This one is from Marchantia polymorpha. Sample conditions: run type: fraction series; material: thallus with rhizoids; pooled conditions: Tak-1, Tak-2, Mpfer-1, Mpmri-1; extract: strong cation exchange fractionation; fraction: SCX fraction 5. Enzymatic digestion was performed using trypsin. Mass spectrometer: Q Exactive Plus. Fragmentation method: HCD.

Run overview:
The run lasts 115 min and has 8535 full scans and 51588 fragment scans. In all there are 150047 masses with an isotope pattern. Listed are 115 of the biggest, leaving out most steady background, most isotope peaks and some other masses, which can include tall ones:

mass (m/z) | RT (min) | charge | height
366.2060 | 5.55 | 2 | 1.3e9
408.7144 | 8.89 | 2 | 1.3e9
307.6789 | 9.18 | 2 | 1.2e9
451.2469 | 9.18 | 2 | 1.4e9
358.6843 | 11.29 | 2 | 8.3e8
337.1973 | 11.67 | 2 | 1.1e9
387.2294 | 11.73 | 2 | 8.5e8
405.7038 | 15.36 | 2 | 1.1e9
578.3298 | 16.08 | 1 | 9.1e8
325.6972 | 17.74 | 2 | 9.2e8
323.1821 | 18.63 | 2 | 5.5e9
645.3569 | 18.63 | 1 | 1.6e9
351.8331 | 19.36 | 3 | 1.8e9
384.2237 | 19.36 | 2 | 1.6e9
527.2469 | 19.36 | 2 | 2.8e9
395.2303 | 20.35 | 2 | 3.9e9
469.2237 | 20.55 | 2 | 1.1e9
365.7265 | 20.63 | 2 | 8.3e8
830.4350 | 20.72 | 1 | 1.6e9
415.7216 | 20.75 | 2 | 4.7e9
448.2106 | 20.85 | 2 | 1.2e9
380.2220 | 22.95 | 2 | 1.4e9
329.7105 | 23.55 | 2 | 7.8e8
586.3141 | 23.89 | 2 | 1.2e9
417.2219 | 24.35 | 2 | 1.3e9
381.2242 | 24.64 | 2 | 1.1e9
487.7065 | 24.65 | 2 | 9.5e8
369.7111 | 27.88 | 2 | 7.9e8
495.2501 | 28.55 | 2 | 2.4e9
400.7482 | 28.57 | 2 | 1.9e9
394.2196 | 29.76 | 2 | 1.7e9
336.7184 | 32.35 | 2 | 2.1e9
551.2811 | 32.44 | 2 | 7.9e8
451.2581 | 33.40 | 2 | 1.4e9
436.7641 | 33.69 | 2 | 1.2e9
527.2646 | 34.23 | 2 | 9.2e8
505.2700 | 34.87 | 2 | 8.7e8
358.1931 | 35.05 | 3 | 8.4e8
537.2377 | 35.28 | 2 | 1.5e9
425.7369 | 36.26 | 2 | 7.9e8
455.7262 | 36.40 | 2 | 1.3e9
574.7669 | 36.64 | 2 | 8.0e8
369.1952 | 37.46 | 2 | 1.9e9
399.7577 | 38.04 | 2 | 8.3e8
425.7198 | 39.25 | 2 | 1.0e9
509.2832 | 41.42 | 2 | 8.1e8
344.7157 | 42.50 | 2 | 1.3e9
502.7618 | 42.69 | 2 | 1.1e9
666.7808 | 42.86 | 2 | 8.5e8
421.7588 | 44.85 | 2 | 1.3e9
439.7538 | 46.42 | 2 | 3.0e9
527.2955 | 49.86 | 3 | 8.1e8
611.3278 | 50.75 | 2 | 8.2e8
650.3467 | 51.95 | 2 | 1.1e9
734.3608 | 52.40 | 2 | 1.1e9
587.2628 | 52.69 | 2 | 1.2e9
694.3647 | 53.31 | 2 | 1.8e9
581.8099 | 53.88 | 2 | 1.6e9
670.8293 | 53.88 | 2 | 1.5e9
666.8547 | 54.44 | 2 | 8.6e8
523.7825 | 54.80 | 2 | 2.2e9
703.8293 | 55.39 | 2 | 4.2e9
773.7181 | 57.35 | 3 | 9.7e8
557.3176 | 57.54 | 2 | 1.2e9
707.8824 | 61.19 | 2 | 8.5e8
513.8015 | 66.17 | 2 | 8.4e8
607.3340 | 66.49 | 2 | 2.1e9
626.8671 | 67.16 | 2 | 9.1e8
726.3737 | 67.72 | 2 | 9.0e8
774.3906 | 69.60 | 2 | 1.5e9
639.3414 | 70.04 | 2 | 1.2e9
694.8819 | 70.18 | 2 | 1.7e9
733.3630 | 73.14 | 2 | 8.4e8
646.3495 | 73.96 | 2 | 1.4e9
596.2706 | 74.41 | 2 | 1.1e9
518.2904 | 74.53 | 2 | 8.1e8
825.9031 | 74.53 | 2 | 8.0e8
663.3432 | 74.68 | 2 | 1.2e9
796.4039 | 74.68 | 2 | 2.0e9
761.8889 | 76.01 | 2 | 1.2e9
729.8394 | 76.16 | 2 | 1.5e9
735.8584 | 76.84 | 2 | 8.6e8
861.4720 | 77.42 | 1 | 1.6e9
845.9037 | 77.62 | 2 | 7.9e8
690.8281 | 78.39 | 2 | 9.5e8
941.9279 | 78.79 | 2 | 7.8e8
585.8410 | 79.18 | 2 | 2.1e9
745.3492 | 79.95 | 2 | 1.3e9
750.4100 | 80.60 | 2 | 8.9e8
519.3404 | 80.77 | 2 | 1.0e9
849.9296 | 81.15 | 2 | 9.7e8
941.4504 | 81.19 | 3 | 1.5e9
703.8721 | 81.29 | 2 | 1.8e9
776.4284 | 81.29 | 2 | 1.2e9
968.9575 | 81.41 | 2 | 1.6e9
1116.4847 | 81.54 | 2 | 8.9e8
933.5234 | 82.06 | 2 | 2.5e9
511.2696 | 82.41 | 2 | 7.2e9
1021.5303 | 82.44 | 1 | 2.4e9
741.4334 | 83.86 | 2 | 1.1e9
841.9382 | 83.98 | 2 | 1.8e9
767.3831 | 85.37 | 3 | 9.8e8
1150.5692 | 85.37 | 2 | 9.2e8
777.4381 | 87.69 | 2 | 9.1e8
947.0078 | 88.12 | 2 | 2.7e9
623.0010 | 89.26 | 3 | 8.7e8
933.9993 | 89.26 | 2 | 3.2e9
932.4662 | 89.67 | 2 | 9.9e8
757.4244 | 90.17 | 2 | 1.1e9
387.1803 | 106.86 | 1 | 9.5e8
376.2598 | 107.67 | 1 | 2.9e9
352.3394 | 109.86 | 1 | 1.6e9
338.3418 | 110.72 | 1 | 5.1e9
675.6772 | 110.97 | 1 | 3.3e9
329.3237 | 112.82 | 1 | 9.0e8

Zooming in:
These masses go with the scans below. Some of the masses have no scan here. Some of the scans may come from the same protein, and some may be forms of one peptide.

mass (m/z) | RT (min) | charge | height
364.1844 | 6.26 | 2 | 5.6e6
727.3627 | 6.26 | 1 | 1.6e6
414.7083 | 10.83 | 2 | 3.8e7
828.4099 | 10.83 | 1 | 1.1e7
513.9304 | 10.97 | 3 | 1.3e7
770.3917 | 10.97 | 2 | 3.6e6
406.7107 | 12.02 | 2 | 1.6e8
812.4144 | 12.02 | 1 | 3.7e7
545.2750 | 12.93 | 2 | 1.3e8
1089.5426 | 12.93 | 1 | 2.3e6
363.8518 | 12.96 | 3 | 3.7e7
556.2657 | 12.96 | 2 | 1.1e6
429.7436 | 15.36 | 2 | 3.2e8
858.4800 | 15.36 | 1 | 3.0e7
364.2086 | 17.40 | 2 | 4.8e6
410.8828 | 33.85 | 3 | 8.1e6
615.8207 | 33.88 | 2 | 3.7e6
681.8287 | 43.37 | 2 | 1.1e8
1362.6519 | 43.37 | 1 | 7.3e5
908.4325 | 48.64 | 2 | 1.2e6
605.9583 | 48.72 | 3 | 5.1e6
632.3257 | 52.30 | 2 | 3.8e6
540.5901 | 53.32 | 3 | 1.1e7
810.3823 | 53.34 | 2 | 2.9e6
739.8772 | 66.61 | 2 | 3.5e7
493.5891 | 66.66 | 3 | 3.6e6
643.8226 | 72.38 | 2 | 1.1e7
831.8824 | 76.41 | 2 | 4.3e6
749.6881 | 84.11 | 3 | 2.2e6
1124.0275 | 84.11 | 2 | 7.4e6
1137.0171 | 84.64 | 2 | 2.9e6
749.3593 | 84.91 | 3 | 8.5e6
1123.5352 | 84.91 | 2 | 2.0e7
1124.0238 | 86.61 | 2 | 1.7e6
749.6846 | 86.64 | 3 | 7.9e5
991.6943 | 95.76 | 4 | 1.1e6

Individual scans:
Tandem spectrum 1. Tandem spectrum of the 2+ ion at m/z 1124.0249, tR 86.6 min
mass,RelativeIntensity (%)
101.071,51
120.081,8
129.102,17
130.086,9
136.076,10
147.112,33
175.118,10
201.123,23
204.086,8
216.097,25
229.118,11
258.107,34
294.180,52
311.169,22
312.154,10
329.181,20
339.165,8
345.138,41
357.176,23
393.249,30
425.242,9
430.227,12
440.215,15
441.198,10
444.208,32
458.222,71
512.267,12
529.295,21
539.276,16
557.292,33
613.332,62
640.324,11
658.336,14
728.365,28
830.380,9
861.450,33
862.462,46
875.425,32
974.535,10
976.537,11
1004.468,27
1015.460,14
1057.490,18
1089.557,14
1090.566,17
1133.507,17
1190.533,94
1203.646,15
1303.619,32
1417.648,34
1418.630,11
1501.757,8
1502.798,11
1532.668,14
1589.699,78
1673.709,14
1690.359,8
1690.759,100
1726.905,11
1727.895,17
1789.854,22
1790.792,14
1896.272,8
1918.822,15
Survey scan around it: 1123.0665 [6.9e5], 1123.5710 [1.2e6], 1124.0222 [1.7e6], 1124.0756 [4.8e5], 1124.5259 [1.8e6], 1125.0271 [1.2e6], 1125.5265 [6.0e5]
Match: LSQEVTGDNLGEEFN(deam)GYVFK (confidence 0.99)
Source protein: a variant or close relative of 40S ribosomal protein S6 (AXG93_4316s1390, A0A176VUQ7)
Peak labels: 101.071 Imm-Q, 120.081 Imm-F, 129.102 y1-H2O, 130.086 y1-NH3, 136.076 Imm-Y, 147.112 y1, 201.123 b2, 216.097 internal-SQ, 229.118 internal-EV, 258.107 internal-QE, 294.180 y2, 311.169 b3-H2O, 312.154 b3-NH3, 329.181 b3, 339.165 internal-QEV-H2O, 345.138 internal-SQE, 357.176 internal-QEV, 393.249 y3, 430.227 a4, 440.215 b4-H2O, 441.198 b4-NH3, 444.208 internal-SQEV, 458.222 b4, 529.295 a5, 539.276 b5-H2O, 557.292 b5, 613.332 y5, 640.324 b6-H2O, 658.336 b6, 728.365 y6, 830.380 b8, 875.425 y7, 1004.468 y8, 1015.460 y18-NH3++, 1133.507 y9, 1190.533 y10, 1303.619 y11, 1417.648 y12, 1532.668 y13, 1589.699 y14, 1673.709 b16-H2O, 1690.759 y15

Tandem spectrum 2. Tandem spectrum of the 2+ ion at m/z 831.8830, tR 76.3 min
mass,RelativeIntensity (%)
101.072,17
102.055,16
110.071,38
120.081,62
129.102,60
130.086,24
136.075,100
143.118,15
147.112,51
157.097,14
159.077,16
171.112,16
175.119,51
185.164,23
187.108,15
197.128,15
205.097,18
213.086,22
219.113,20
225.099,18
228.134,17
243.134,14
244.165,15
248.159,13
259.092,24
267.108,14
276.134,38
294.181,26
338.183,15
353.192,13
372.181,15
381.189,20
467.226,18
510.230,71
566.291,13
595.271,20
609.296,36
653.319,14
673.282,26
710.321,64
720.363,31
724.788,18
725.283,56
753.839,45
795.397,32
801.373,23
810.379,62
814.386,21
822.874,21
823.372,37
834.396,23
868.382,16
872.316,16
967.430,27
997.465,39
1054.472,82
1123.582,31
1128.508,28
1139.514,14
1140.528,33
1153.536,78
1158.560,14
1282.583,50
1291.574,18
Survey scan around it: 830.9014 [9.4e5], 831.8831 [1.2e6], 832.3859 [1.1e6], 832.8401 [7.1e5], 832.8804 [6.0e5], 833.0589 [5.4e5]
Match: (carb)-LSHEVSGDSLGDEFK (confidence 0.85)
Source protein: 40S ribosomal protein S6 (AXG93_4316s1390, A0A176VUQ7)
Peak labels: 102.055 Imm-E, 110.071 Imm-H, 120.081 Imm-F, 129.102 a1, 130.086 y1-NH3, 143.118 internal-LG-CO, 147.112 y1, 157.097 b1, 171.112 internal-LG, 187.108 internal-VS, 225.099 internal-SH, 267.108 internal-HE, 294.181 y2, 353.192 a3, 381.189 b3, 510.230 b4, 595.271 y5, 609.296 b5, 710.321 y13++, 753.839 y14++, 795.397 y7, 822.874 prec-H2O++, 823.372 prec-NH3++, 868.382 b8, 967.430 y9, 1054.472 y10, 1153.536 y11, 1282.583 y12

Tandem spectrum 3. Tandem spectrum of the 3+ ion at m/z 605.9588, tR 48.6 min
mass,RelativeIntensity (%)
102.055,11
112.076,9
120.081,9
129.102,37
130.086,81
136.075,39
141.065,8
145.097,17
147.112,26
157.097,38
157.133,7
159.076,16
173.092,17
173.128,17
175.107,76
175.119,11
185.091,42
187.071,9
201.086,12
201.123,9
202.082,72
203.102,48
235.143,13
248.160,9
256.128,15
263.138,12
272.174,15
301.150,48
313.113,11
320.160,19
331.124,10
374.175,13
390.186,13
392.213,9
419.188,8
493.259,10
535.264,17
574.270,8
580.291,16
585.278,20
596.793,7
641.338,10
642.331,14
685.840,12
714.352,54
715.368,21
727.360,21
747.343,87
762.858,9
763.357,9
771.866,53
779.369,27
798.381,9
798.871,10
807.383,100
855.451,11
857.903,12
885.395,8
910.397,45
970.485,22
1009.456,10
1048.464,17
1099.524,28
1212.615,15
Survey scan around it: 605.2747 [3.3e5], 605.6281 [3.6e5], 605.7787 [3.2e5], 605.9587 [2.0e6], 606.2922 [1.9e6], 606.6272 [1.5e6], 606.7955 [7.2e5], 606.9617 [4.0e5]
Match: TTADGSALEDKFSTGSTK (confidence 0.99)
Source protein: J domain-containing protein (Mp_3g07620, A0AAF6AYF3)
Peak labels: 102.055 Imm-E, 120.081 Imm-F, 129.102 y1-H2O, 130.086 y1-NH3, 141.065 internal-SA-H2O, 145.097 internal-TA-CO, 147.112 y1, 159.076 internal-SA, 173.092 internal-TA, 175.107 a2, 185.091 b2-H2O, 187.071 internal-AD, 203.102 b2, 248.160 y2, 256.128 b3-H2O, 331.124 internal-ADGS, 392.213 y4, 493.259 y5, 580.291 y6, 642.331 y12++, 685.840 y13++, 714.352 y14++, 727.360 y7, 762.858 y15-H2O++, 763.357 y15-NH3++, 771.866 y15++, 798.381 y16-H2O++, 798.871 y16-NH3++, 807.383 y16++, 855.451 y8, 857.903 y17++, 970.485 y9, 1099.524 y10, 1212.615 y11

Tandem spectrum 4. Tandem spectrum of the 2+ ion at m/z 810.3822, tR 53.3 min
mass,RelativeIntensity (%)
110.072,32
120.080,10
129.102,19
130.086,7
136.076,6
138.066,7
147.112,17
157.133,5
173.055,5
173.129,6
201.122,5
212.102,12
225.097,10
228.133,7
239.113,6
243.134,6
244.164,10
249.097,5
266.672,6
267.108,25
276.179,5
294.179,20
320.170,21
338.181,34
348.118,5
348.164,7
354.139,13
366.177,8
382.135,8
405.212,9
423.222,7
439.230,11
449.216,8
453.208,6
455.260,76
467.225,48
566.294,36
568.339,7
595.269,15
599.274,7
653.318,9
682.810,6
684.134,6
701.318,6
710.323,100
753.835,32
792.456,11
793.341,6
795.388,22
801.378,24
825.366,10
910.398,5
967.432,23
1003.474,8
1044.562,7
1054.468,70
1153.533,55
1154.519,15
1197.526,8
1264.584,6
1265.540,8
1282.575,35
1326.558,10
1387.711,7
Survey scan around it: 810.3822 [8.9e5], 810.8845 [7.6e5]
Compared with scan 2, the neutral mass is about 43.00 Da lighter. Recurring here: that scan's y5, y7, y9, y10, y11, y12, y13++ and y14++. Moved by the same mass: scan 2's b3 to 338.181, b4 to 467.225, b5 to 566.294, b8 to 825.366.
Match: LSHEVSGDSLGDEFK (confidence 0.99)
Source protein: 40S ribosomal protein S6 (AXG93_4316s1390, A0A176VUQ7)
Peak labels: 110.072 Imm-H, 120.080 Imm-F, 129.102 y1-H2O, 130.086 y1-NH3, 147.112 y1, 173.055 internal-GD, 173.129 a2, 201.122 b2, 225.097 internal-SH, 239.113 internal-HE-CO, 249.097 internal-HE-H2O, 267.108 internal-HE, 294.179 y2, 320.170 b3-H2O, 338.181 b3, 348.164 internal-HEV-H2O, 354.139 internal-SHE, 366.177 internal-HEV, 405.212 y3-H2O, 423.222 y3, 439.230 a4, 449.216 b4-H2O, 453.208 internal-SHEV, 467.225 b4, 566.294 b5, 595.269 y5, 599.274 b12++, 653.318 b6, 701.318 y13-H2O++, 710.323 y13++, 753.835 y14++, 795.388 y7, 801.378 prec-H2O++, 825.366 b8, 910.398 y8, 967.432 y9, 1054.468 y10, 1153.533 y11, 1197.526 b12, 1264.584 y12-H2O, 1265.540 y12-NH3, 1282.575 y12, 1326.558 b13

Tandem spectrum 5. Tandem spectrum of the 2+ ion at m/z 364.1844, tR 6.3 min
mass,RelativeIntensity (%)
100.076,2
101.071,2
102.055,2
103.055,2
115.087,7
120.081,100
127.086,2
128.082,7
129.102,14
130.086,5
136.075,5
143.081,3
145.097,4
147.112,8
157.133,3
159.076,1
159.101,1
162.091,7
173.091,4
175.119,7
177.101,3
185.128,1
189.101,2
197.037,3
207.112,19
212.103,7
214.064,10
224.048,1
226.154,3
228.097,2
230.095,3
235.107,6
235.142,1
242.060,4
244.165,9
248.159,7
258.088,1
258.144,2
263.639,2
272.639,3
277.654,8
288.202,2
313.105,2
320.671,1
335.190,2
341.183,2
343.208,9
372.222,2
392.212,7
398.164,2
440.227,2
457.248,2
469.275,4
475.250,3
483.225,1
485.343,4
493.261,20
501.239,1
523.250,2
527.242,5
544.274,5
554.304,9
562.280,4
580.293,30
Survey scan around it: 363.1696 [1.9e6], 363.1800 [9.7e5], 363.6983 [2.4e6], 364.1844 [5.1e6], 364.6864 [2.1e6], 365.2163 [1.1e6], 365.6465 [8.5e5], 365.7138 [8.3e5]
Relative to scan 3, the neutral mass is about 1088.50 Da lighter. Recurring here: scan 3's y1, y2, y4, y5 and y6.
Match: FSTGSTK (confidence 0.99)
Source protein: J domain-containing protein (Mp_3g07620, A0AAF6AYF3)
Peak labels: 120.081 Imm-F, 129.102 y1-H2O, 130.086 y1-NH3, 147.112 y1, 159.076 internal-TG, 207.112 a2, 235.107 b2, 248.159 y2, 335.190 y3, 392.212 y4, 475.250 y5-H2O, 493.261 y5, 562.280 y6-H2O, 580.293 y6

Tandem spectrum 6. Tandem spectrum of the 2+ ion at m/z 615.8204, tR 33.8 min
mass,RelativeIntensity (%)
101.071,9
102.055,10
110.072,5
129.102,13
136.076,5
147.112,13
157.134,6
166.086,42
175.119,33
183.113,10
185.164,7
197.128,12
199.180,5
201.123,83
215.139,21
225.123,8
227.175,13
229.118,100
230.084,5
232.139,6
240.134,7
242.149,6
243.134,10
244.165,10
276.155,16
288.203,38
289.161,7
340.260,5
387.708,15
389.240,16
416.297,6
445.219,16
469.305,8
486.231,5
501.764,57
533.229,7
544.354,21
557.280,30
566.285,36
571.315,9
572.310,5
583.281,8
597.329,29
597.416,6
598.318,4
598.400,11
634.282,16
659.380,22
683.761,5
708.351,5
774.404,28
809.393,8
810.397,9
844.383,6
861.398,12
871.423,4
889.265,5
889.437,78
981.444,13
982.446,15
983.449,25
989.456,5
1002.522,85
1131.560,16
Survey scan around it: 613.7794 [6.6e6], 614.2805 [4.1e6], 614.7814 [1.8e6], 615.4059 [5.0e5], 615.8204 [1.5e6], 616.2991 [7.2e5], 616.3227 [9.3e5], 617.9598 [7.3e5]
Match: VEIDDDQKLR (confidence 0.99)
Source protein: 40S ribosomal protein S6 (AXG93_4316s1390, A0A176VUQ7)
Peak labels: 101.071 Imm-Q, 102.055 Imm-E, 175.119 y1, 201.123 a2, 215.139 internal-EI-CO, 225.123 internal-EI-H2O, 229.118 b2, 243.134 internal-EI, 288.203 y2, 387.708 y6++, 416.297 y3, 445.219 y7++, 501.764 y8++, 544.354 y4, 557.280 y9-H2O++, 566.285 y9++, 659.380 y5, 774.404 y6, 871.423 y7-H2O, 889.437 y7, 1002.522 y8, 1131.560 y9

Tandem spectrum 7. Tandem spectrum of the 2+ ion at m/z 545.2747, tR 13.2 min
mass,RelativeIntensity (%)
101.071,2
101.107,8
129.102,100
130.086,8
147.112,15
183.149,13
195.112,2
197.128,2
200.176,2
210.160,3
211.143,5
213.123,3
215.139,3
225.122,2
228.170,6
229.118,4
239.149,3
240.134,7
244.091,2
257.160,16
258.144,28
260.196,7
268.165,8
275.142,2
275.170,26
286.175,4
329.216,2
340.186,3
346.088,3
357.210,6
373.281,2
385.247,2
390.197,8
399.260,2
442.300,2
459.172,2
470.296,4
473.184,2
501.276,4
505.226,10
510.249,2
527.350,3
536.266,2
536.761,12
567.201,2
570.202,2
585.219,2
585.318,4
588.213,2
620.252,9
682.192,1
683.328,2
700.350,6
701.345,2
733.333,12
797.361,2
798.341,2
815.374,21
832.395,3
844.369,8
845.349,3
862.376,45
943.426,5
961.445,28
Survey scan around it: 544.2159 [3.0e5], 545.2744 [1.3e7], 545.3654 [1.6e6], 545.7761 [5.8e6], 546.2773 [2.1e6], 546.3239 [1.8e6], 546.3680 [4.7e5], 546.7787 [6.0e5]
Match: KVEIDDDQK (confidence 0.99)
Source protein: 40S ribosomal protein S6 (AXG93_4316s1390, A0A176VUQ7)
Peak labels: 101.071 Imm-Q, 101.107 a1, 129.102 y1-H2O, 130.086 y1-NH3, 147.112 y1, 200.176 a2, 210.160 b2-H2O, 211.143 b2-NH3, 228.170 b2, 229.118 internal-VE, 244.091 internal-DQ, 257.160 y2-H2O, 258.144 y2-NH3, 275.170 y2, 329.216 a3, 340.186 b3-NH3, 346.088 internal-DDD, 357.210 b3, 390.197 y3, 442.300 a4, 459.172 internal-IDDD, 470.296 b4, 473.184 internal-EIDD, 505.226 y4, 536.266 prec-H2O++, 536.761 prec-NH3++, 585.318 b5, 620.252 y5, 683.328 b6-NH3, 700.350 b6, 733.333 y6, 797.361 b7-H2O, 815.374 b7, 844.369 y7-H2O, 845.349 y7-NH3, 862.376 y7, 943.426 b8, 961.445 y8

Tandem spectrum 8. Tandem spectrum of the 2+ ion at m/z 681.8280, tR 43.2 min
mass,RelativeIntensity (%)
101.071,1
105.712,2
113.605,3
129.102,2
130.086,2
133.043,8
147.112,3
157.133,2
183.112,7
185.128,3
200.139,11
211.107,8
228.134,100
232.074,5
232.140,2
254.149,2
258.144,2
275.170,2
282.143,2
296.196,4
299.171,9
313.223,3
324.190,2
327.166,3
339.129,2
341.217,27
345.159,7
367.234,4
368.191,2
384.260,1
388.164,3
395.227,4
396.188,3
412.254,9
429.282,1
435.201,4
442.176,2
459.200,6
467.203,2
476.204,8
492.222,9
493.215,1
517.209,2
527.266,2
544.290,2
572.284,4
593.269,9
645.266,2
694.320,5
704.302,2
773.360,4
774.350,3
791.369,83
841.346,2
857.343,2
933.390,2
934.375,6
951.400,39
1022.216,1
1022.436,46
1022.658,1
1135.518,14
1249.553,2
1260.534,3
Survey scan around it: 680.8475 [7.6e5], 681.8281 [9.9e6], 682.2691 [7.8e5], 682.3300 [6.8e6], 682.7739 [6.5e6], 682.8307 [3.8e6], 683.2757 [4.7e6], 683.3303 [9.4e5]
Match: LNIAC(cam)PTTGC(cam)QK (confidence 0.99)
Source protein: 40S ribosomal protein S6 (AXG93_4316s1390, A0A176VUQ7)
Peak labels: 101.071 Imm-Q, 129.102 y1-H2O, 130.086 y1-NH3, 133.043 Imm-C(cam), 147.112 y1, 157.133 internal-IA-CO, 185.128 internal-IA, 200.139 a2, 211.107 b2-NH3, 228.134 b2, 232.074 internal-AC(cam), 258.144 y2-NH3, 275.170 y2, 299.171 internal-NIA, 313.223 a3, 324.190 b3-NH3, 341.217 b3, 345.159 internal-IAC(cam), 384.260 a4, 395.227 b4-NH3, 396.188 y7++, 412.254 b4, 435.201 y3, 459.200 internal-NIAC(cam), 467.203 y8-H2O++, 476.204 y8++, 492.222 y4, 517.209 internal-PTTGC(cam), 544.290 a5, 572.284 b5, 593.269 y5, 645.266 internal-PTTGC(cam)Q, 694.320 y6, 773.360 y7-H2O, 774.350 y7-NH3, 791.369 y7, 933.390 y8-H2O, 934.375 y8-NH3, 951.400 y8, 1022.436 y9, 1135.518 y10, 1249.553 y11

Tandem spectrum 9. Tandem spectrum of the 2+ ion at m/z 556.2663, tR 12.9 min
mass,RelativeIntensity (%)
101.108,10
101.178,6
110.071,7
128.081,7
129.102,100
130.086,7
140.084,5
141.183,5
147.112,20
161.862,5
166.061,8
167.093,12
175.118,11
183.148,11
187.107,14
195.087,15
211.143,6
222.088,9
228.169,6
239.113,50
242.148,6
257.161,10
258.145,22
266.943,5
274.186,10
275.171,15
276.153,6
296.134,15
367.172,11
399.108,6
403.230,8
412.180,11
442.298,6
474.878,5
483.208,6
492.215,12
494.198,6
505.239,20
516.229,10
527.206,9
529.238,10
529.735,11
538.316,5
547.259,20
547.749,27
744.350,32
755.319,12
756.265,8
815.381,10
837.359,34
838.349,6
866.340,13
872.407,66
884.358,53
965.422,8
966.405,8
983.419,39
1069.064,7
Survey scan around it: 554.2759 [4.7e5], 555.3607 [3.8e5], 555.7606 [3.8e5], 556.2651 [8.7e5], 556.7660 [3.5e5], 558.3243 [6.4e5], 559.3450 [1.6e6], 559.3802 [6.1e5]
Relative to scan 7, the neutral mass is about 21.98 Da heavier. Shared peaks include scan 7's b2, y1 and y2. Shifted by that mass: scan 7's b7 to 837.359, b8 to 965.422, y3 to 412.180, y4 to 527.206, y6 to 755.319.
Match: KVEIDDDQK with a sodium ion in place of a proton (+21.982 Da); the site is not settled (confidence 0.90)
Source protein: 40S ribosomal protein S6 (AXG93_4316s1390, A0A176VUQ7)
Peak labels: 101.108 a1, 129.102 y1-H2O, 130.086 y1-NH3, 147.112 y1, 211.143 b2-NH3, 228.169 b2, 257.161 y2-H2O, 258.145 y2-NH3, 275.171 y2, 412.180 y3, 483.208 b8++, 492.215 y8++, 527.206 y4, 547.259 prec-H2O++, 547.749 prec-NH3++, 755.319 y6, 837.359 b7, 866.340 y7-H2O, 884.358 y7, 965.422 b8, 966.405 y8-NH3, 983.419 y8

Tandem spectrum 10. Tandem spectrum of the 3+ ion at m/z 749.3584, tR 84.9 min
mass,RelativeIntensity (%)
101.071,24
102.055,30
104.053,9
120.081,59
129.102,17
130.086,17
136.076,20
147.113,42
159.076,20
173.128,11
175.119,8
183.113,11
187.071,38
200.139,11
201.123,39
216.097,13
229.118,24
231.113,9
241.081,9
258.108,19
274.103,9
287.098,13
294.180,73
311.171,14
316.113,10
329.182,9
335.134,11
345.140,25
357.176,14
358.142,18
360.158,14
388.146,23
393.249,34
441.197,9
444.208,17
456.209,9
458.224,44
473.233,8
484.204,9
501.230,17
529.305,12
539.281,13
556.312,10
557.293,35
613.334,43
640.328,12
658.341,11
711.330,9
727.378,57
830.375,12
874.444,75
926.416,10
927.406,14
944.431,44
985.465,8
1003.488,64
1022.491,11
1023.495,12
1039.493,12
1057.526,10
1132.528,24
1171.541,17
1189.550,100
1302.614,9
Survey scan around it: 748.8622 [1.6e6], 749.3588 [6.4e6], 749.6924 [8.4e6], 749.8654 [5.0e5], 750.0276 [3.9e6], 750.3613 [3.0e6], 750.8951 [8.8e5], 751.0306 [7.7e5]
Compared with scan 1, this peptide measures about 0.98 Da lighter. Recurring here: that scan's b3, b4, b5, b6, y1, y2, y3 and y5. Moved by the same mass: scan 1's y6 to 727.378, y7 to 874.444, y8 to 1003.488, y9 to 1132.528, y10 to 1189.550.
Match: LSQEVTGDNLGEEFNGYVFK (confidence 0.99)
Source protein: a variant or close relative of 40S ribosomal protein S6 (AXG93_4316s1390, A0A176VUQ7)
Peak labels: 101.071 Imm-Q, 102.055 Imm-E, 120.081 Imm-F, 129.102 y1-H2O, 130.086 y1-NH3, 136.076 Imm-Y, 147.113 y1, 159.076 internal-TG, 173.128 a2, 183.113 b2-H2O, 187.071 internal-GE, 201.123 b2, 216.097 internal-SQ, 229.118 internal-EV, 258.108 internal-QE, 274.103 internal-TGD, 287.098 internal-GDN, 294.180 y2, 311.171 b3-H2O, 316.113 internal-GEE, 329.182 b3, 335.134 internal-NGY, 345.140 internal-SQE, 357.176 internal-QEV, 388.146 internal-TGDN, 393.249 y3, 441.197 b4-NH3, 444.208 internal-SQEV, 458.224 b4, 539.281 b5-H2O, 556.312 y4, 557.293 b5, 613.334 y5, 640.328 b6-H2O, 658.341 b6, 727.378 y6, 874.444 y7, 926.416 b9-H2O, 927.406 b9-NH3, 944.431 b9, 1003.488 y8, 1132.528 y9, 1171.541 y10-H2O, 1189.550 y10

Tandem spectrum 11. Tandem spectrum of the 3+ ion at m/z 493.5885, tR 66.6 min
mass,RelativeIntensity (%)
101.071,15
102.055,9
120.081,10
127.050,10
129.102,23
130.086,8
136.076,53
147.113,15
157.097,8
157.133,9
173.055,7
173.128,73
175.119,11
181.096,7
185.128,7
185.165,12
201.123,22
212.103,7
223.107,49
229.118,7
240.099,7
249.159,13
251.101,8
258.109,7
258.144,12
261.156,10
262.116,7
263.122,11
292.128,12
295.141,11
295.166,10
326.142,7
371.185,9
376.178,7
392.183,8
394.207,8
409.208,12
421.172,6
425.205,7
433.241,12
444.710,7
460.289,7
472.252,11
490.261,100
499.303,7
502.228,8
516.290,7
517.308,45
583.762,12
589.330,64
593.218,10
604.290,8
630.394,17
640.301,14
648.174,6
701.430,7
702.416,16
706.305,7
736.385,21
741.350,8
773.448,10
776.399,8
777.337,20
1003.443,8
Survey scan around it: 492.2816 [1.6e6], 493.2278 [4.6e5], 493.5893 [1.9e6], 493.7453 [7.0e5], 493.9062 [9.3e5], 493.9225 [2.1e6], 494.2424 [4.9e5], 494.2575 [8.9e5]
Match: GDYQELAIVGGTQK (confidence 0.99)
Source protein: Dirigent protein (AXG93_136s1220, A0A176W504)
Peak labels: 101.071 Imm-Q, 102.055 Imm-E, 129.102 y1-H2O, 130.086 y1-NH3, 136.076 Imm-Y, 147.113 y1, 173.055 b2, 258.144 y2-NH3, 295.166 y6++, 421.172 internal-YQE, 433.241 y4, 472.252 y5-H2O, 490.261 y5, 589.330 y6, 593.218 b5, 702.416 y7, 706.305 b6, 773.448 y8, 777.337 b7

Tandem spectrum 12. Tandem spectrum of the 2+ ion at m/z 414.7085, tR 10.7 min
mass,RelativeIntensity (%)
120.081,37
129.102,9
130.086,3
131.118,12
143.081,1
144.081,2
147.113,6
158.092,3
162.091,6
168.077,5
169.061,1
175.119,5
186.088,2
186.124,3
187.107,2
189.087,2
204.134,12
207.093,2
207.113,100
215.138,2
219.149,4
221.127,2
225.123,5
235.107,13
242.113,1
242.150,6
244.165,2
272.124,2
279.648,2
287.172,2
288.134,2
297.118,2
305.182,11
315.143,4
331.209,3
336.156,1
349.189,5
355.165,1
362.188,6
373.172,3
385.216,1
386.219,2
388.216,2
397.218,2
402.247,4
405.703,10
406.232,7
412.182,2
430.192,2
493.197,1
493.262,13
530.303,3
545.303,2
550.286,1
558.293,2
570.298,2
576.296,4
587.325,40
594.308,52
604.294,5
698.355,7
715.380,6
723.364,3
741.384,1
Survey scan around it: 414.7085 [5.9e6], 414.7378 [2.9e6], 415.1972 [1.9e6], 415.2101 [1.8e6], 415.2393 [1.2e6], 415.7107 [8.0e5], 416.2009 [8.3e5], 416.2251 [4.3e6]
Match: SFTSTTGK (confidence 0.99)
Source protein: a variant or close relative of 40S ribosomal protein S6 (AXG93_4316s1390, A0A176VUQ7)
Peak labels: 120.081 Imm-F, 129.102 y1-H2O, 130.086 y1-NH3, 147.113 y1, 186.124 y2-H2O, 187.107 y2-NH3, 189.087 internal-TS, 204.134 y2, 207.113 a2, 235.107 b2, 287.172 y3-H2O, 305.182 y3, 336.156 b3, 362.188 y7-H2O++, 388.216 y4-H2O, 405.703 prec-H2O++, 406.232 y4, 493.262 y5, 576.296 y6-H2O, 594.308 y6, 723.364 y7-H2O, 741.384 y7

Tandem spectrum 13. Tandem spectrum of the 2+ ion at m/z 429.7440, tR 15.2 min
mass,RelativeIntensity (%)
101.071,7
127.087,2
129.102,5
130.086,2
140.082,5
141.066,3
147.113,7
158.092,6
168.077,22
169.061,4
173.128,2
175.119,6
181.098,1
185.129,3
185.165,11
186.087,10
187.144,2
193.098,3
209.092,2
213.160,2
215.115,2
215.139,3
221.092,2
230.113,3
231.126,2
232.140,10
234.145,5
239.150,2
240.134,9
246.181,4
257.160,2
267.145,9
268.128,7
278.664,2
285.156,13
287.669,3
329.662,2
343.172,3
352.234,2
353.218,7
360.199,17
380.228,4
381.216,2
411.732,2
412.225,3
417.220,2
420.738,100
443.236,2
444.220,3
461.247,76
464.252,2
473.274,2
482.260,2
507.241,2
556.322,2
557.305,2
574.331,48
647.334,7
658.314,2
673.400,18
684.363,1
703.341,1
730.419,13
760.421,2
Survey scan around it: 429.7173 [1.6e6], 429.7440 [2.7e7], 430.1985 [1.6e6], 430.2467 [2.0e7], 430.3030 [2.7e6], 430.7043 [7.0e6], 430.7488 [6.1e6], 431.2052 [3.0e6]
Match: QGVITQGR (confidence 0.99)
Source protein: 40S ribosomal protein S6 (AXG93_4316s1390, A0A176VUQ7)
Peak labels: 101.071 a1, 158.092 a2, 168.077 b2-H2O, 169.061 b2-NH3, 175.119 y1, 185.165 internal-VI-CO, 186.087 b2, 187.144 internal-IT-CO, 213.160 internal-VI, 215.115 y2-NH3, 215.139 internal-IT, 230.113 internal-TQ, 231.126 y4++, 232.140 y2, 257.160 a3, 267.145 b3-H2O, 268.128 b3-NH3, 278.664 y5-H2O++, 285.156 b3, 287.669 y5++, 343.172 y3-NH3, 360.199 y3, 380.228 b4-H2O, 381.216 b4-NH3, 420.738 prec-H2O++, 443.236 y4-H2O, 444.220 y4-NH3, 461.247 y4, 482.260 b5-NH3, 556.322 y5-H2O, 557.305 y5-NH3, 574.331 y5, 673.400 y6, 684.363 b7, 730.419 y7

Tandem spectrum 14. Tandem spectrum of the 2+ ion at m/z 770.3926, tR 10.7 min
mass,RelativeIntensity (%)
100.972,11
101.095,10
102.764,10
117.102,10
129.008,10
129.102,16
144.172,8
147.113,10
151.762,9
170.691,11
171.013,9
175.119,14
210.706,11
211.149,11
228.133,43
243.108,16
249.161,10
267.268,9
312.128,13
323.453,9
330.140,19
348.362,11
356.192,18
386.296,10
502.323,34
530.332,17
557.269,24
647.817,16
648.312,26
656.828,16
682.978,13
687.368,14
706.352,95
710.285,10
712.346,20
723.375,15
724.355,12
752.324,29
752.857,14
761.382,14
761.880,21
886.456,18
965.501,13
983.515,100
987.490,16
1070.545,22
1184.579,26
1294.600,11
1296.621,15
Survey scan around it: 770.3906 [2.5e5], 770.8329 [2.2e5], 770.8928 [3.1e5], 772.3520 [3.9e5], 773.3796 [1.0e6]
Match: VQQNSPPSGDSPAKK (confidence 0.99)
Source protein: GUN4-like domain-containing protein (Mp_6g06740, A0AAF6BP93)
Peak labels: 129.102 y1-H2O, 147.113 y1, 228.133 b2, 243.108 internal-QN, 312.128 internal-QNS-H2O, 330.140 internal-QNS, 356.192 b3, 530.332 y5, 557.269 b5, 647.817 y13-H2O++, 648.312 y13-NH3++, 656.828 y13++, 712.346 y14-NH3++, 761.382 prec-H2O++, 761.880 prec-NH3++, 886.456 y9, 965.501 y10-H2O, 983.515 y10, 1070.545 y11, 1184.579 y12

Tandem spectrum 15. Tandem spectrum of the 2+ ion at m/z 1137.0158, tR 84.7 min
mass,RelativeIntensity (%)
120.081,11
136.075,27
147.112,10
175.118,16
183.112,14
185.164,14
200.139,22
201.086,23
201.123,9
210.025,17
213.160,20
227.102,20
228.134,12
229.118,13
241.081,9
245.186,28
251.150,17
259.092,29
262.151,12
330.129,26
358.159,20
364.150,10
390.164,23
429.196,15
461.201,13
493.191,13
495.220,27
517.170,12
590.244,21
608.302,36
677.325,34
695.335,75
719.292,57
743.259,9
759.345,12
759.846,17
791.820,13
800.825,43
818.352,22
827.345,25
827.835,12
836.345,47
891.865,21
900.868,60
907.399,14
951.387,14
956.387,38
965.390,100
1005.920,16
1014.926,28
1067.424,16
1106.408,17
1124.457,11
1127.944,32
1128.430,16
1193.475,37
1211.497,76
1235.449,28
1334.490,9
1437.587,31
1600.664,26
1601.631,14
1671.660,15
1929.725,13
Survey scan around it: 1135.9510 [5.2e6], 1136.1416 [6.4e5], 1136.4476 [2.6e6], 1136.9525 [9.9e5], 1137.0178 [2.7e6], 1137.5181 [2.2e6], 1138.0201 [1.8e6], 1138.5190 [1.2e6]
Match: IHDELSPDC(cam)GSPEYAEEVIL (confidence 0.99)
Source protein: J domain-containing protein (Mp_3g07620, A0AAF6AYF3)
Peak labels: 136.075 Imm-Y, 183.112 internal-LS-H2O, 185.164 internal-VI-CO, 201.086 internal-AE, 201.123 internal-LS, 213.160 internal-VI, 227.102 internal-PE, 229.118 internal-EV, 241.081 internal-EE-H2O, 245.186 y2, 251.150 b2, 259.092 internal-EE, 330.129 internal-AEE, 358.159 internal-DEL, 364.150 internal-EYA, 390.164 internal-PEY, 429.196 internal-AEEV, 461.201 internal-PEYA, 493.191 internal-EYAE, 495.220 b4, 517.170 internal-PDC(cam)GS, 590.244 internal-PEYAE, 608.302 b5, 677.325 b6-H2O, 695.335 b6, 719.292 b13++, 791.820 b14-H2O++, 800.825 b14++, 827.345 b15-H2O++, 836.345 b15++, 891.865 b16-H2O++, 900.868 b16++, 907.399 b8, 956.387 b17-H2O++, 965.390 b17++, 1005.920 b18-H2O++, 1014.926 b18++, 1124.457 b10, 1193.475 b11-H2O, 1211.497 b11, 1437.587 b13, 1600.664 b14

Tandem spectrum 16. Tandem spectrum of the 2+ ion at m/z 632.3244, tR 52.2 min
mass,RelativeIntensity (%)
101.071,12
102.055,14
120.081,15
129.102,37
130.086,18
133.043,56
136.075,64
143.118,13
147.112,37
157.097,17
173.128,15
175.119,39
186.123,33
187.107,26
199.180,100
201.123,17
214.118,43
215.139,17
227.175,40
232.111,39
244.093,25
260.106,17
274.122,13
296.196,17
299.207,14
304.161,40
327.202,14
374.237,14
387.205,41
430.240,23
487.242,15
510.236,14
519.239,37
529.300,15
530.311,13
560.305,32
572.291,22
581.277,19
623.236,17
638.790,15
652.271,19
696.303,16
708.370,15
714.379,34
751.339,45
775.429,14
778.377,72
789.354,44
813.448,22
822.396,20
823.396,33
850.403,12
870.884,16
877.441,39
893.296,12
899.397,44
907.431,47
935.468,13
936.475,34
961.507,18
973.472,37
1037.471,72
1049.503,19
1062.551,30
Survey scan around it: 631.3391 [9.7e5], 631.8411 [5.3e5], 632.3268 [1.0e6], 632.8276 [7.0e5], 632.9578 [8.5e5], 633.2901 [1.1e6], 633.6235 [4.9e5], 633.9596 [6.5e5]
Match: LLC(cam)VM(ox)AGEGAVK (confidence 0.99)
Source protein: GUN4-like domain-containing protein (Mp_6g06740, A0AAF6BP93)
Peak labels: 102.055 Imm-E, 129.102 y1-H2O, 130.086 y1-NH3, 133.043 Imm-C(cam), 147.112 y1, 199.180 a2, 227.175 b2, 244.093 internal-GEG, 299.207 y3-H2O, 374.237 y4, 387.205 b3, 487.242 y10-CH4SO++, 510.236 y10-H2O++, 519.239 y10++, 560.305 y6, 714.379 y8-CH4SO, 778.377 y8, 813.448 y9-CH4SO, 877.441 y9, 973.472 y10-CH4SO, 1037.471 y10

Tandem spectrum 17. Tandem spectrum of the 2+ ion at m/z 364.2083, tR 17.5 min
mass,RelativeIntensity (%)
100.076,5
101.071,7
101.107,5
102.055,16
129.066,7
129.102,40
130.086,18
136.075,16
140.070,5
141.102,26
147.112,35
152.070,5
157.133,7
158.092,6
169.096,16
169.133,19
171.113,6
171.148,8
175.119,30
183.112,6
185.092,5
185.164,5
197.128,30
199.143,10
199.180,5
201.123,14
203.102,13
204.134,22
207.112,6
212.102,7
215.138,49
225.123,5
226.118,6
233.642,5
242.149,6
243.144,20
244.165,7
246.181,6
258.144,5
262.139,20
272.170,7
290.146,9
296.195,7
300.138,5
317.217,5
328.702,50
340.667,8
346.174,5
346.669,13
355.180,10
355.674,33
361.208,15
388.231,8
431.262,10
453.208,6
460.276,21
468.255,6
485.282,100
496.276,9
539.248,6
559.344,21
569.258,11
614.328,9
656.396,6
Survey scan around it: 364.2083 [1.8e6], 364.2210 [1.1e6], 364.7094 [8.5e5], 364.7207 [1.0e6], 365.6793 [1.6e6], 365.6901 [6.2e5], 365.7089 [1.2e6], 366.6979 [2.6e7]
Match: unknown

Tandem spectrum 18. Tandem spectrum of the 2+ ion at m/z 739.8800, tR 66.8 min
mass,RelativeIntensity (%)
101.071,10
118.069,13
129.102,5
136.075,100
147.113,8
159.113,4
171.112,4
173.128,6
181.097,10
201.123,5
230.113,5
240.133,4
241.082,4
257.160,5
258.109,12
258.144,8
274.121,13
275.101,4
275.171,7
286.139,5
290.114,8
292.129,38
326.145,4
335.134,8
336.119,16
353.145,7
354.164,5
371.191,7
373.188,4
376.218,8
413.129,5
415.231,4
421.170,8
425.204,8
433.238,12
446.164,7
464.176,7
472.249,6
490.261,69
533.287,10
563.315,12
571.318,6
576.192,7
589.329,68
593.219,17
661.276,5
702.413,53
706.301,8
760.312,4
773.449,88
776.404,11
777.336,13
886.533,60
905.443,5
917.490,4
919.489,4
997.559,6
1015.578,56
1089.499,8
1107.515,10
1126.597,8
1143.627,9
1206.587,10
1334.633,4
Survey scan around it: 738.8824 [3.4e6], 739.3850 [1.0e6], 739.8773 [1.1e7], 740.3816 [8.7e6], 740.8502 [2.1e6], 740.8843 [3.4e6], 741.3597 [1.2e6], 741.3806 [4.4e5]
Same neutral mass as scan 11, at another charge and at about the same time. Recurring here: that scan's b6, b7, y1, y4, y5, y6, y7 and y8.
Match: GDYQELAIVGGTQK (confidence 0.99)
Source protein: Dirigent protein (AXG93_136s1220, A0A176W504)
Peak labels: 101.071 Imm-Q, 129.102 y1-H2O, 136.075 Imm-Y, 147.113 y1, 230.113 internal-TQ, 257.160 y2-H2O, 258.109 internal-QE, 258.144 y2-NH3, 275.171 y2, 292.129 internal-YQ, 336.119 b3, 371.191 internal-QEL, 376.218 y3, 415.231 y4-H2O, 421.170 internal-YQE, 433.238 y4, 446.164 b4-H2O, 464.176 b4, 472.249 y5-H2O, 490.261 y5, 563.315 y11-H2O++, 571.318 y6-H2O, 576.192 b5-NH3, 589.329 y6, 593.219 b5, 702.413 y7, 706.301 b6, 760.312 b7-NH3, 773.449 y8, 777.336 b7, 886.533 y9, 997.559 y10-H2O, 1015.578 y10, 1126.597 y11-NH3, 1143.627 y11

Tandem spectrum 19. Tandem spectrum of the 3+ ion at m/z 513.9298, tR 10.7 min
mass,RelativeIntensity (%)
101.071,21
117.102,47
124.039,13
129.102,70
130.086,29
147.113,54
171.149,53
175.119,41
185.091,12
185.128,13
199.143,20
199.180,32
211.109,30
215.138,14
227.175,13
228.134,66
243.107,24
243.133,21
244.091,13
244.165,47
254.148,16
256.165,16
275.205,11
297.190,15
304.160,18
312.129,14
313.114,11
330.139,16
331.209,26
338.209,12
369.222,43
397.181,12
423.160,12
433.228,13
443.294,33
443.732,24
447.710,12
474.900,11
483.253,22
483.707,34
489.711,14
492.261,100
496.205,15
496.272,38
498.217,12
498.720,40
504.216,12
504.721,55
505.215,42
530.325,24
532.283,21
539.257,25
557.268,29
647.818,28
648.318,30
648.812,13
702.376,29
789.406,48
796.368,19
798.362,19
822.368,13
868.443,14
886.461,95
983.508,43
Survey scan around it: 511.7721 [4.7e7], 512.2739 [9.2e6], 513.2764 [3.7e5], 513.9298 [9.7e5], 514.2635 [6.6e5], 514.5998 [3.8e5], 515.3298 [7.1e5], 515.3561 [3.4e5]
Same neutral mass as scan 14, in a different charge state and at about the same time. Shared peaks include that scan's b2, b5, y1, y5, y9 and y10.
Match: VQQNSPPSGDSPAKK (confidence 0.99)
Source protein: GUN4-like domain-containing protein (Mp_6g06740, A0AAF6BP93)
Peak labels: 101.071 Imm-Q, 129.102 y1-H2O, 130.086 y1-NH3, 147.113 y1, 185.091 internal-SP, 211.109 b2-NH3, 228.134 b2, 243.107 internal-QN, 275.205 y2, 297.190 internal-PAK, 312.129 internal-QNS-H2O, 330.139 internal-QNS, 443.294 y4, 443.732 y9++, 483.253 y10-H2O++, 492.261 y10++, 530.325 y5, 539.257 b5-H2O, 557.268 b5, 647.818 y13-H2O++, 648.318 y13-NH3++, 702.376 y7, 789.406 y8, 868.443 y9-H2O, 886.461 y9, 983.508 y10

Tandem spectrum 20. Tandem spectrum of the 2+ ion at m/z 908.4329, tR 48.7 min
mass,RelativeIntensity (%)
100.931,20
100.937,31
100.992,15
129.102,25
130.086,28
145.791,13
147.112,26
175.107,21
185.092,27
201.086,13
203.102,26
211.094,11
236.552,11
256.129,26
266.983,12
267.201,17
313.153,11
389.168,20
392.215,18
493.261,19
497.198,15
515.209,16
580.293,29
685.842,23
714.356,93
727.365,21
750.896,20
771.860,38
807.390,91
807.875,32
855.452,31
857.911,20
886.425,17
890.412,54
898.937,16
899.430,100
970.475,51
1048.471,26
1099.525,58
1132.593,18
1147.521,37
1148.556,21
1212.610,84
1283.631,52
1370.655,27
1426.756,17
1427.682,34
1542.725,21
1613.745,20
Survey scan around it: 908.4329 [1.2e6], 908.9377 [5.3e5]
Same neutral mass as scan 3, in a different charge state and at about the same time. Shared peaks include scan 3's y9, y10, y11, y13++, y14++, y15++, y16++ and y17++.
Match: TTADGSALEDKFSTGSTK (confidence 0.99)
Source protein: J domain-containing protein (Mp_3g07620, A0AAF6AYF3)
Peak labels: 129.102 y1-H2O, 130.086 y1-NH3, 147.112 y1, 175.107 a2, 185.092 b2-H2O, 203.102 b2, 256.129 b3-H2O, 389.168 b4, 392.215 y4, 493.261 y5, 515.209 b6-H2O, 580.293 y6, 685.842 y13++, 714.356 y14++, 727.365 y7, 771.860 y15++, 807.390 y16++, 855.452 y8, 857.911 y17++, 899.430 prec-H2O++, 970.475 y9, 1099.525 y10, 1212.610 y11, 1283.631 y12, 1370.655 y13, 1427.682 y14, 1542.725 y15, 1613.745 y16

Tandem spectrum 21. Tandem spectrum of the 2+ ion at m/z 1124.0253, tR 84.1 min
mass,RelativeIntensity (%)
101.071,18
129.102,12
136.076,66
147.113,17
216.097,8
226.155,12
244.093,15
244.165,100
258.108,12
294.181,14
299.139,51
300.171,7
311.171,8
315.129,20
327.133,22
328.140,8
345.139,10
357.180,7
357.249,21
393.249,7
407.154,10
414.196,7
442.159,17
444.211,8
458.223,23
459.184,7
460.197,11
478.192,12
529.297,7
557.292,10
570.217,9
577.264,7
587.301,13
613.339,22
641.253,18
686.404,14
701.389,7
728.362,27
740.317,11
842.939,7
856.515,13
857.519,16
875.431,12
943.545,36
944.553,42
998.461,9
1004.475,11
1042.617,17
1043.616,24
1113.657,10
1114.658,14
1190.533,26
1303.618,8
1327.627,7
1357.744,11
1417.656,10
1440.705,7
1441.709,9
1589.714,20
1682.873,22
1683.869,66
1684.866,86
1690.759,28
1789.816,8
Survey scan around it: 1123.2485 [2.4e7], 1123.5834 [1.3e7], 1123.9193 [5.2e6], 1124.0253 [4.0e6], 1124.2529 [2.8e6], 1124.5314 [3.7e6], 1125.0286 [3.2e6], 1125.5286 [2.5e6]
The same precursor as scan 1, but 2 min earlier. Recurring here: scan 1's y6, y7, y8, y10, y11, y12, y14 and y15.
Match: LSQEVTGDNLGEEFN(deam)GYVFK (confidence 0.99)
Source protein: a variant or close relative of 40S ribosomal protein S6 (AXG93_4316s1390, A0A176VUQ7)
Peak labels: 101.071 Imm-Q, 129.102 y1-H2O, 136.076 Imm-Y, 147.113 y1, 294.181 y2, 311.171 b3-H2O, 345.139 internal-SQE, 357.180 internal-QEV, 393.249 y3, 414.196 internal-NLGE, 444.211 internal-SQEV, 458.223 b4, 529.297 a5, 557.292 b5, 613.339 y5, 728.362 y6, 875.431 y7, 1004.475 y8, 1190.533 y10, 1303.618 y11, 1417.656 y12, 1589.714 y14, 1690.759 y15, 1789.816 y16

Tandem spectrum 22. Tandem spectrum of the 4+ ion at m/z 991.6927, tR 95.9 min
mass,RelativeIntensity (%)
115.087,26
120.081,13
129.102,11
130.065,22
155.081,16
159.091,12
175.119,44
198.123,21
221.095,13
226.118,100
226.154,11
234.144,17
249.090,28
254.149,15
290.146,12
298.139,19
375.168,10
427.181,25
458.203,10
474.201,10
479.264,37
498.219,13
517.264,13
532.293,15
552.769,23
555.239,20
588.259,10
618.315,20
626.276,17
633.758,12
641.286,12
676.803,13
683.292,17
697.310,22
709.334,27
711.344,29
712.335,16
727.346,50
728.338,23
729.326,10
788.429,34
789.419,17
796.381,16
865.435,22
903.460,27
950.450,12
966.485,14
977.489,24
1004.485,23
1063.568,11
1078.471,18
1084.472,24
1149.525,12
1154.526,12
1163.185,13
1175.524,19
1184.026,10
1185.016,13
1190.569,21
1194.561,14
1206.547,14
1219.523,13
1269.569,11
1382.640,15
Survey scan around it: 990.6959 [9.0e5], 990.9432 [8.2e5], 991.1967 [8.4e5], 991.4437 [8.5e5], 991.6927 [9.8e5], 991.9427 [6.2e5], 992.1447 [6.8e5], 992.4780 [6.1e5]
Match: unknown

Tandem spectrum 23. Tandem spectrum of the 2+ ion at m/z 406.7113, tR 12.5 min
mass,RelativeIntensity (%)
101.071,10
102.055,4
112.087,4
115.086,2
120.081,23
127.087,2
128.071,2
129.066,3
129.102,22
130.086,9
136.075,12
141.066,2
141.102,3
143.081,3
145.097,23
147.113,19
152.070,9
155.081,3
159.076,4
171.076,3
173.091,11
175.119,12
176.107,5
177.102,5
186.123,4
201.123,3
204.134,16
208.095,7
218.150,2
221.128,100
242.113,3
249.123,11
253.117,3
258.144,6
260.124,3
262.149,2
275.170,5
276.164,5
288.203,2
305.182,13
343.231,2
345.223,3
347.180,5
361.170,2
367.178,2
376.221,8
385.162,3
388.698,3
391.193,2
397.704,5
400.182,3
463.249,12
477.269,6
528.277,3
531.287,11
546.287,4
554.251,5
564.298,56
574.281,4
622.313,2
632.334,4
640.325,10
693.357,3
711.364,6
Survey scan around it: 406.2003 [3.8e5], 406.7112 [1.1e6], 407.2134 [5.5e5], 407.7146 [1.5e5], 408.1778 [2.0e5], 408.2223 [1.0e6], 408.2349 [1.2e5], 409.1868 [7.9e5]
Match: TFTSATGK (confidence 0.99)
Source protein: 40S ribosomal protein S6 (AXG93_4316s1390, A0A176VUQ7)
Peak labels: 120.081 Imm-F, 129.102 y1-H2O, 130.086 y1-NH3, 141.066 internal-SA-H2O, 145.097 internal-AT-CO, 147.113 y1, 155.081 internal-AT-H2O, 159.076 internal-SA, 173.091 internal-AT, 186.123 y2-H2O, 204.134 y2, 221.128 a2, 242.113 internal-TSA-H2O, 249.123 b2, 260.124 internal-TSA, 305.182 y3, 347.180 y7-H2O++, 361.170 internal-TSAT, 376.221 y4, 397.704 prec-H2O++, 463.249 y5, 546.287 y6-H2O, 564.298 y6, 693.357 y7-H2O, 711.364 y7

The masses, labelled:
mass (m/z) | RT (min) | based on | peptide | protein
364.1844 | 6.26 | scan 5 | FSTGSTK | J domain-containing protein (A0AAF6AYF3)
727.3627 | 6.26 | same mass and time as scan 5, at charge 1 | FSTGSTK | J domain-containing protein (A0AAF6AYF3)
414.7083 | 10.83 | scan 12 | SFTSTTGK | a variant or close relative of 40S ribosomal protein S6 (A0A176VUQ7)
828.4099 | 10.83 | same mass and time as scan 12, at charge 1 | SFTSTTGK | a variant or close relative of 40S ribosomal protein S6 (A0A176VUQ7)
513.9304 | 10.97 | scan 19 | VQQNSPPSGDSPAKK | GUN4-like domain-containing protein (A0AAF6BP93)
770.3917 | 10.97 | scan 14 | VQQNSPPSGDSPAKK | GUN4-like domain-containing protein (A0AAF6BP93)
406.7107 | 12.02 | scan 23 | TFTSATGK | 40S ribosomal protein S6 (A0A176VUQ7)
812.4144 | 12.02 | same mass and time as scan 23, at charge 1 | TFTSATGK | 40S ribosomal protein S6 (A0A176VUQ7)
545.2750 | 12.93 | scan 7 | KVEIDDDQK | 40S ribosomal protein S6 (A0A176VUQ7)
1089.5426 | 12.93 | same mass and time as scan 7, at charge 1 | KVEIDDDQK | 40S ribosomal protein S6 (A0A176VUQ7)
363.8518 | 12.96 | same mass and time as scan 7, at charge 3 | KVEIDDDQK | 40S ribosomal protein S6 (A0A176VUQ7)
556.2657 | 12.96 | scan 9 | KVEIDDDQK plus a sodium ion in place of a proton (+21.982 Da), site not determined | 40S ribosomal protein S6 (A0A176VUQ7)
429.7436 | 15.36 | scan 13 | QGVITQGR | 40S ribosomal protein S6 (A0A176VUQ7)
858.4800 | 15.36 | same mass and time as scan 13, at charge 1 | QGVITQGR | 40S ribosomal protein S6 (A0A176VUQ7)
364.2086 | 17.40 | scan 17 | unassigned | -
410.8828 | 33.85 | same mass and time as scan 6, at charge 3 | VEIDDDQKLR | 40S ribosomal protein S6 (A0A176VUQ7)
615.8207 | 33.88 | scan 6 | VEIDDDQKLR | 40S ribosomal protein S6 (A0A176VUQ7)
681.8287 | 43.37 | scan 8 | LNIAC(cam)PTTGC(cam)QK | 40S ribosomal protein S6 (A0A176VUQ7)
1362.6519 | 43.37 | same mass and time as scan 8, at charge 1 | LNIAC(cam)PTTGC(cam)QK | 40S ribosomal protein S6 (A0A176VUQ7)
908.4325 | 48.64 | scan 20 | TTADGSALEDKFSTGSTK | J domain-containing protein (A0AAF6AYF3)
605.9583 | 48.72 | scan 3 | TTADGSALEDKFSTGSTK | J domain-containing protein (A0AAF6AYF3)
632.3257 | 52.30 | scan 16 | LLC(cam)VM(ox)AGEGAVK | GUN4-like domain-containing protein (A0AAF6BP93)
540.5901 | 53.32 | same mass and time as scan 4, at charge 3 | LSHEVSGDSLGDEFK | 40S ribosomal protein S6 (A0A176VUQ7)
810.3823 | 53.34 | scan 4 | LSHEVSGDSLGDEFK | 40S ribosomal protein S6 (A0A176VUQ7)
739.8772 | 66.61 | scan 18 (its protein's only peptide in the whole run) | GDYQELAIVGGTQK | Dirigent protein (A0A176W504) (rests on one peptide)
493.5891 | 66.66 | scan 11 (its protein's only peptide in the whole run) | GDYQELAIVGGTQK | Dirigent protein (A0A176W504) (rests on one peptide)
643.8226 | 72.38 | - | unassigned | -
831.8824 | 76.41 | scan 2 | (carb)-LSHEVSGDSLGDEFK | 40S ribosomal protein S6 (A0A176VUQ7)
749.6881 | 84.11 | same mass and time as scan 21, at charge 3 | LSQEVTGDNLGEEFN(deam)GYVFK | a variant or close relative of 40S ribosomal protein S6 (A0A176VUQ7)
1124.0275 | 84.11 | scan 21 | LSQEVTGDNLGEEFN(deam)GYVFK | a variant or close relative of 40S ribosomal protein S6 (A0A176VUQ7)
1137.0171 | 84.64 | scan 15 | IHDELSPDC(cam)GSPEYAEEVIL | J domain-containing protein (A0AAF6AYF3)
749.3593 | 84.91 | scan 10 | LSQEVTGDNLGEEFNGYVFK | a variant or close relative of 40S ribosomal protein S6 (A0A176VUQ7)
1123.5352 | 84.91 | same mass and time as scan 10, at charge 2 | LSQEVTGDNLGEEFNGYVFK | a variant or close relative of 40S ribosomal protein S6 (A0A176VUQ7)
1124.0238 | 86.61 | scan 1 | LSQEVTGDNLGEEFN(deam)GYVFK | a variant or close relative of 40S ribosomal protein S6 (A0A176VUQ7)
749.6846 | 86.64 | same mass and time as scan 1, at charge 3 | LSQEVTGDNLGEEFN(deam)GYVFK | a variant or close relative of 40S ribosomal protein S6 (A0A176VUQ7)
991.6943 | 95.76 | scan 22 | unassigned | -

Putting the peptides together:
- Scans 1, 2, 4, 6, 7, 8, 9, 10, 12, 13, 21 and 23: 8 peptides of 40S ribosomal protein S6 (AXG93_4316s1390, A0A176VUQ7) or of its close relatives.
- Scans 3, 5, 15 and 20: 3 peptides of J domain-containing protein (Mp_3g07620, A0AAF6AYF3). These scans cover residues 134-151 and 251-270 of its 270 residues.
- Scans 14, 16 and 19: 2 peptides of GUN4-like domain-containing protein (Mp_6g06740, A0AAF6BP93). These scans cover residues 88-99 and 241-255 of its 268 residues.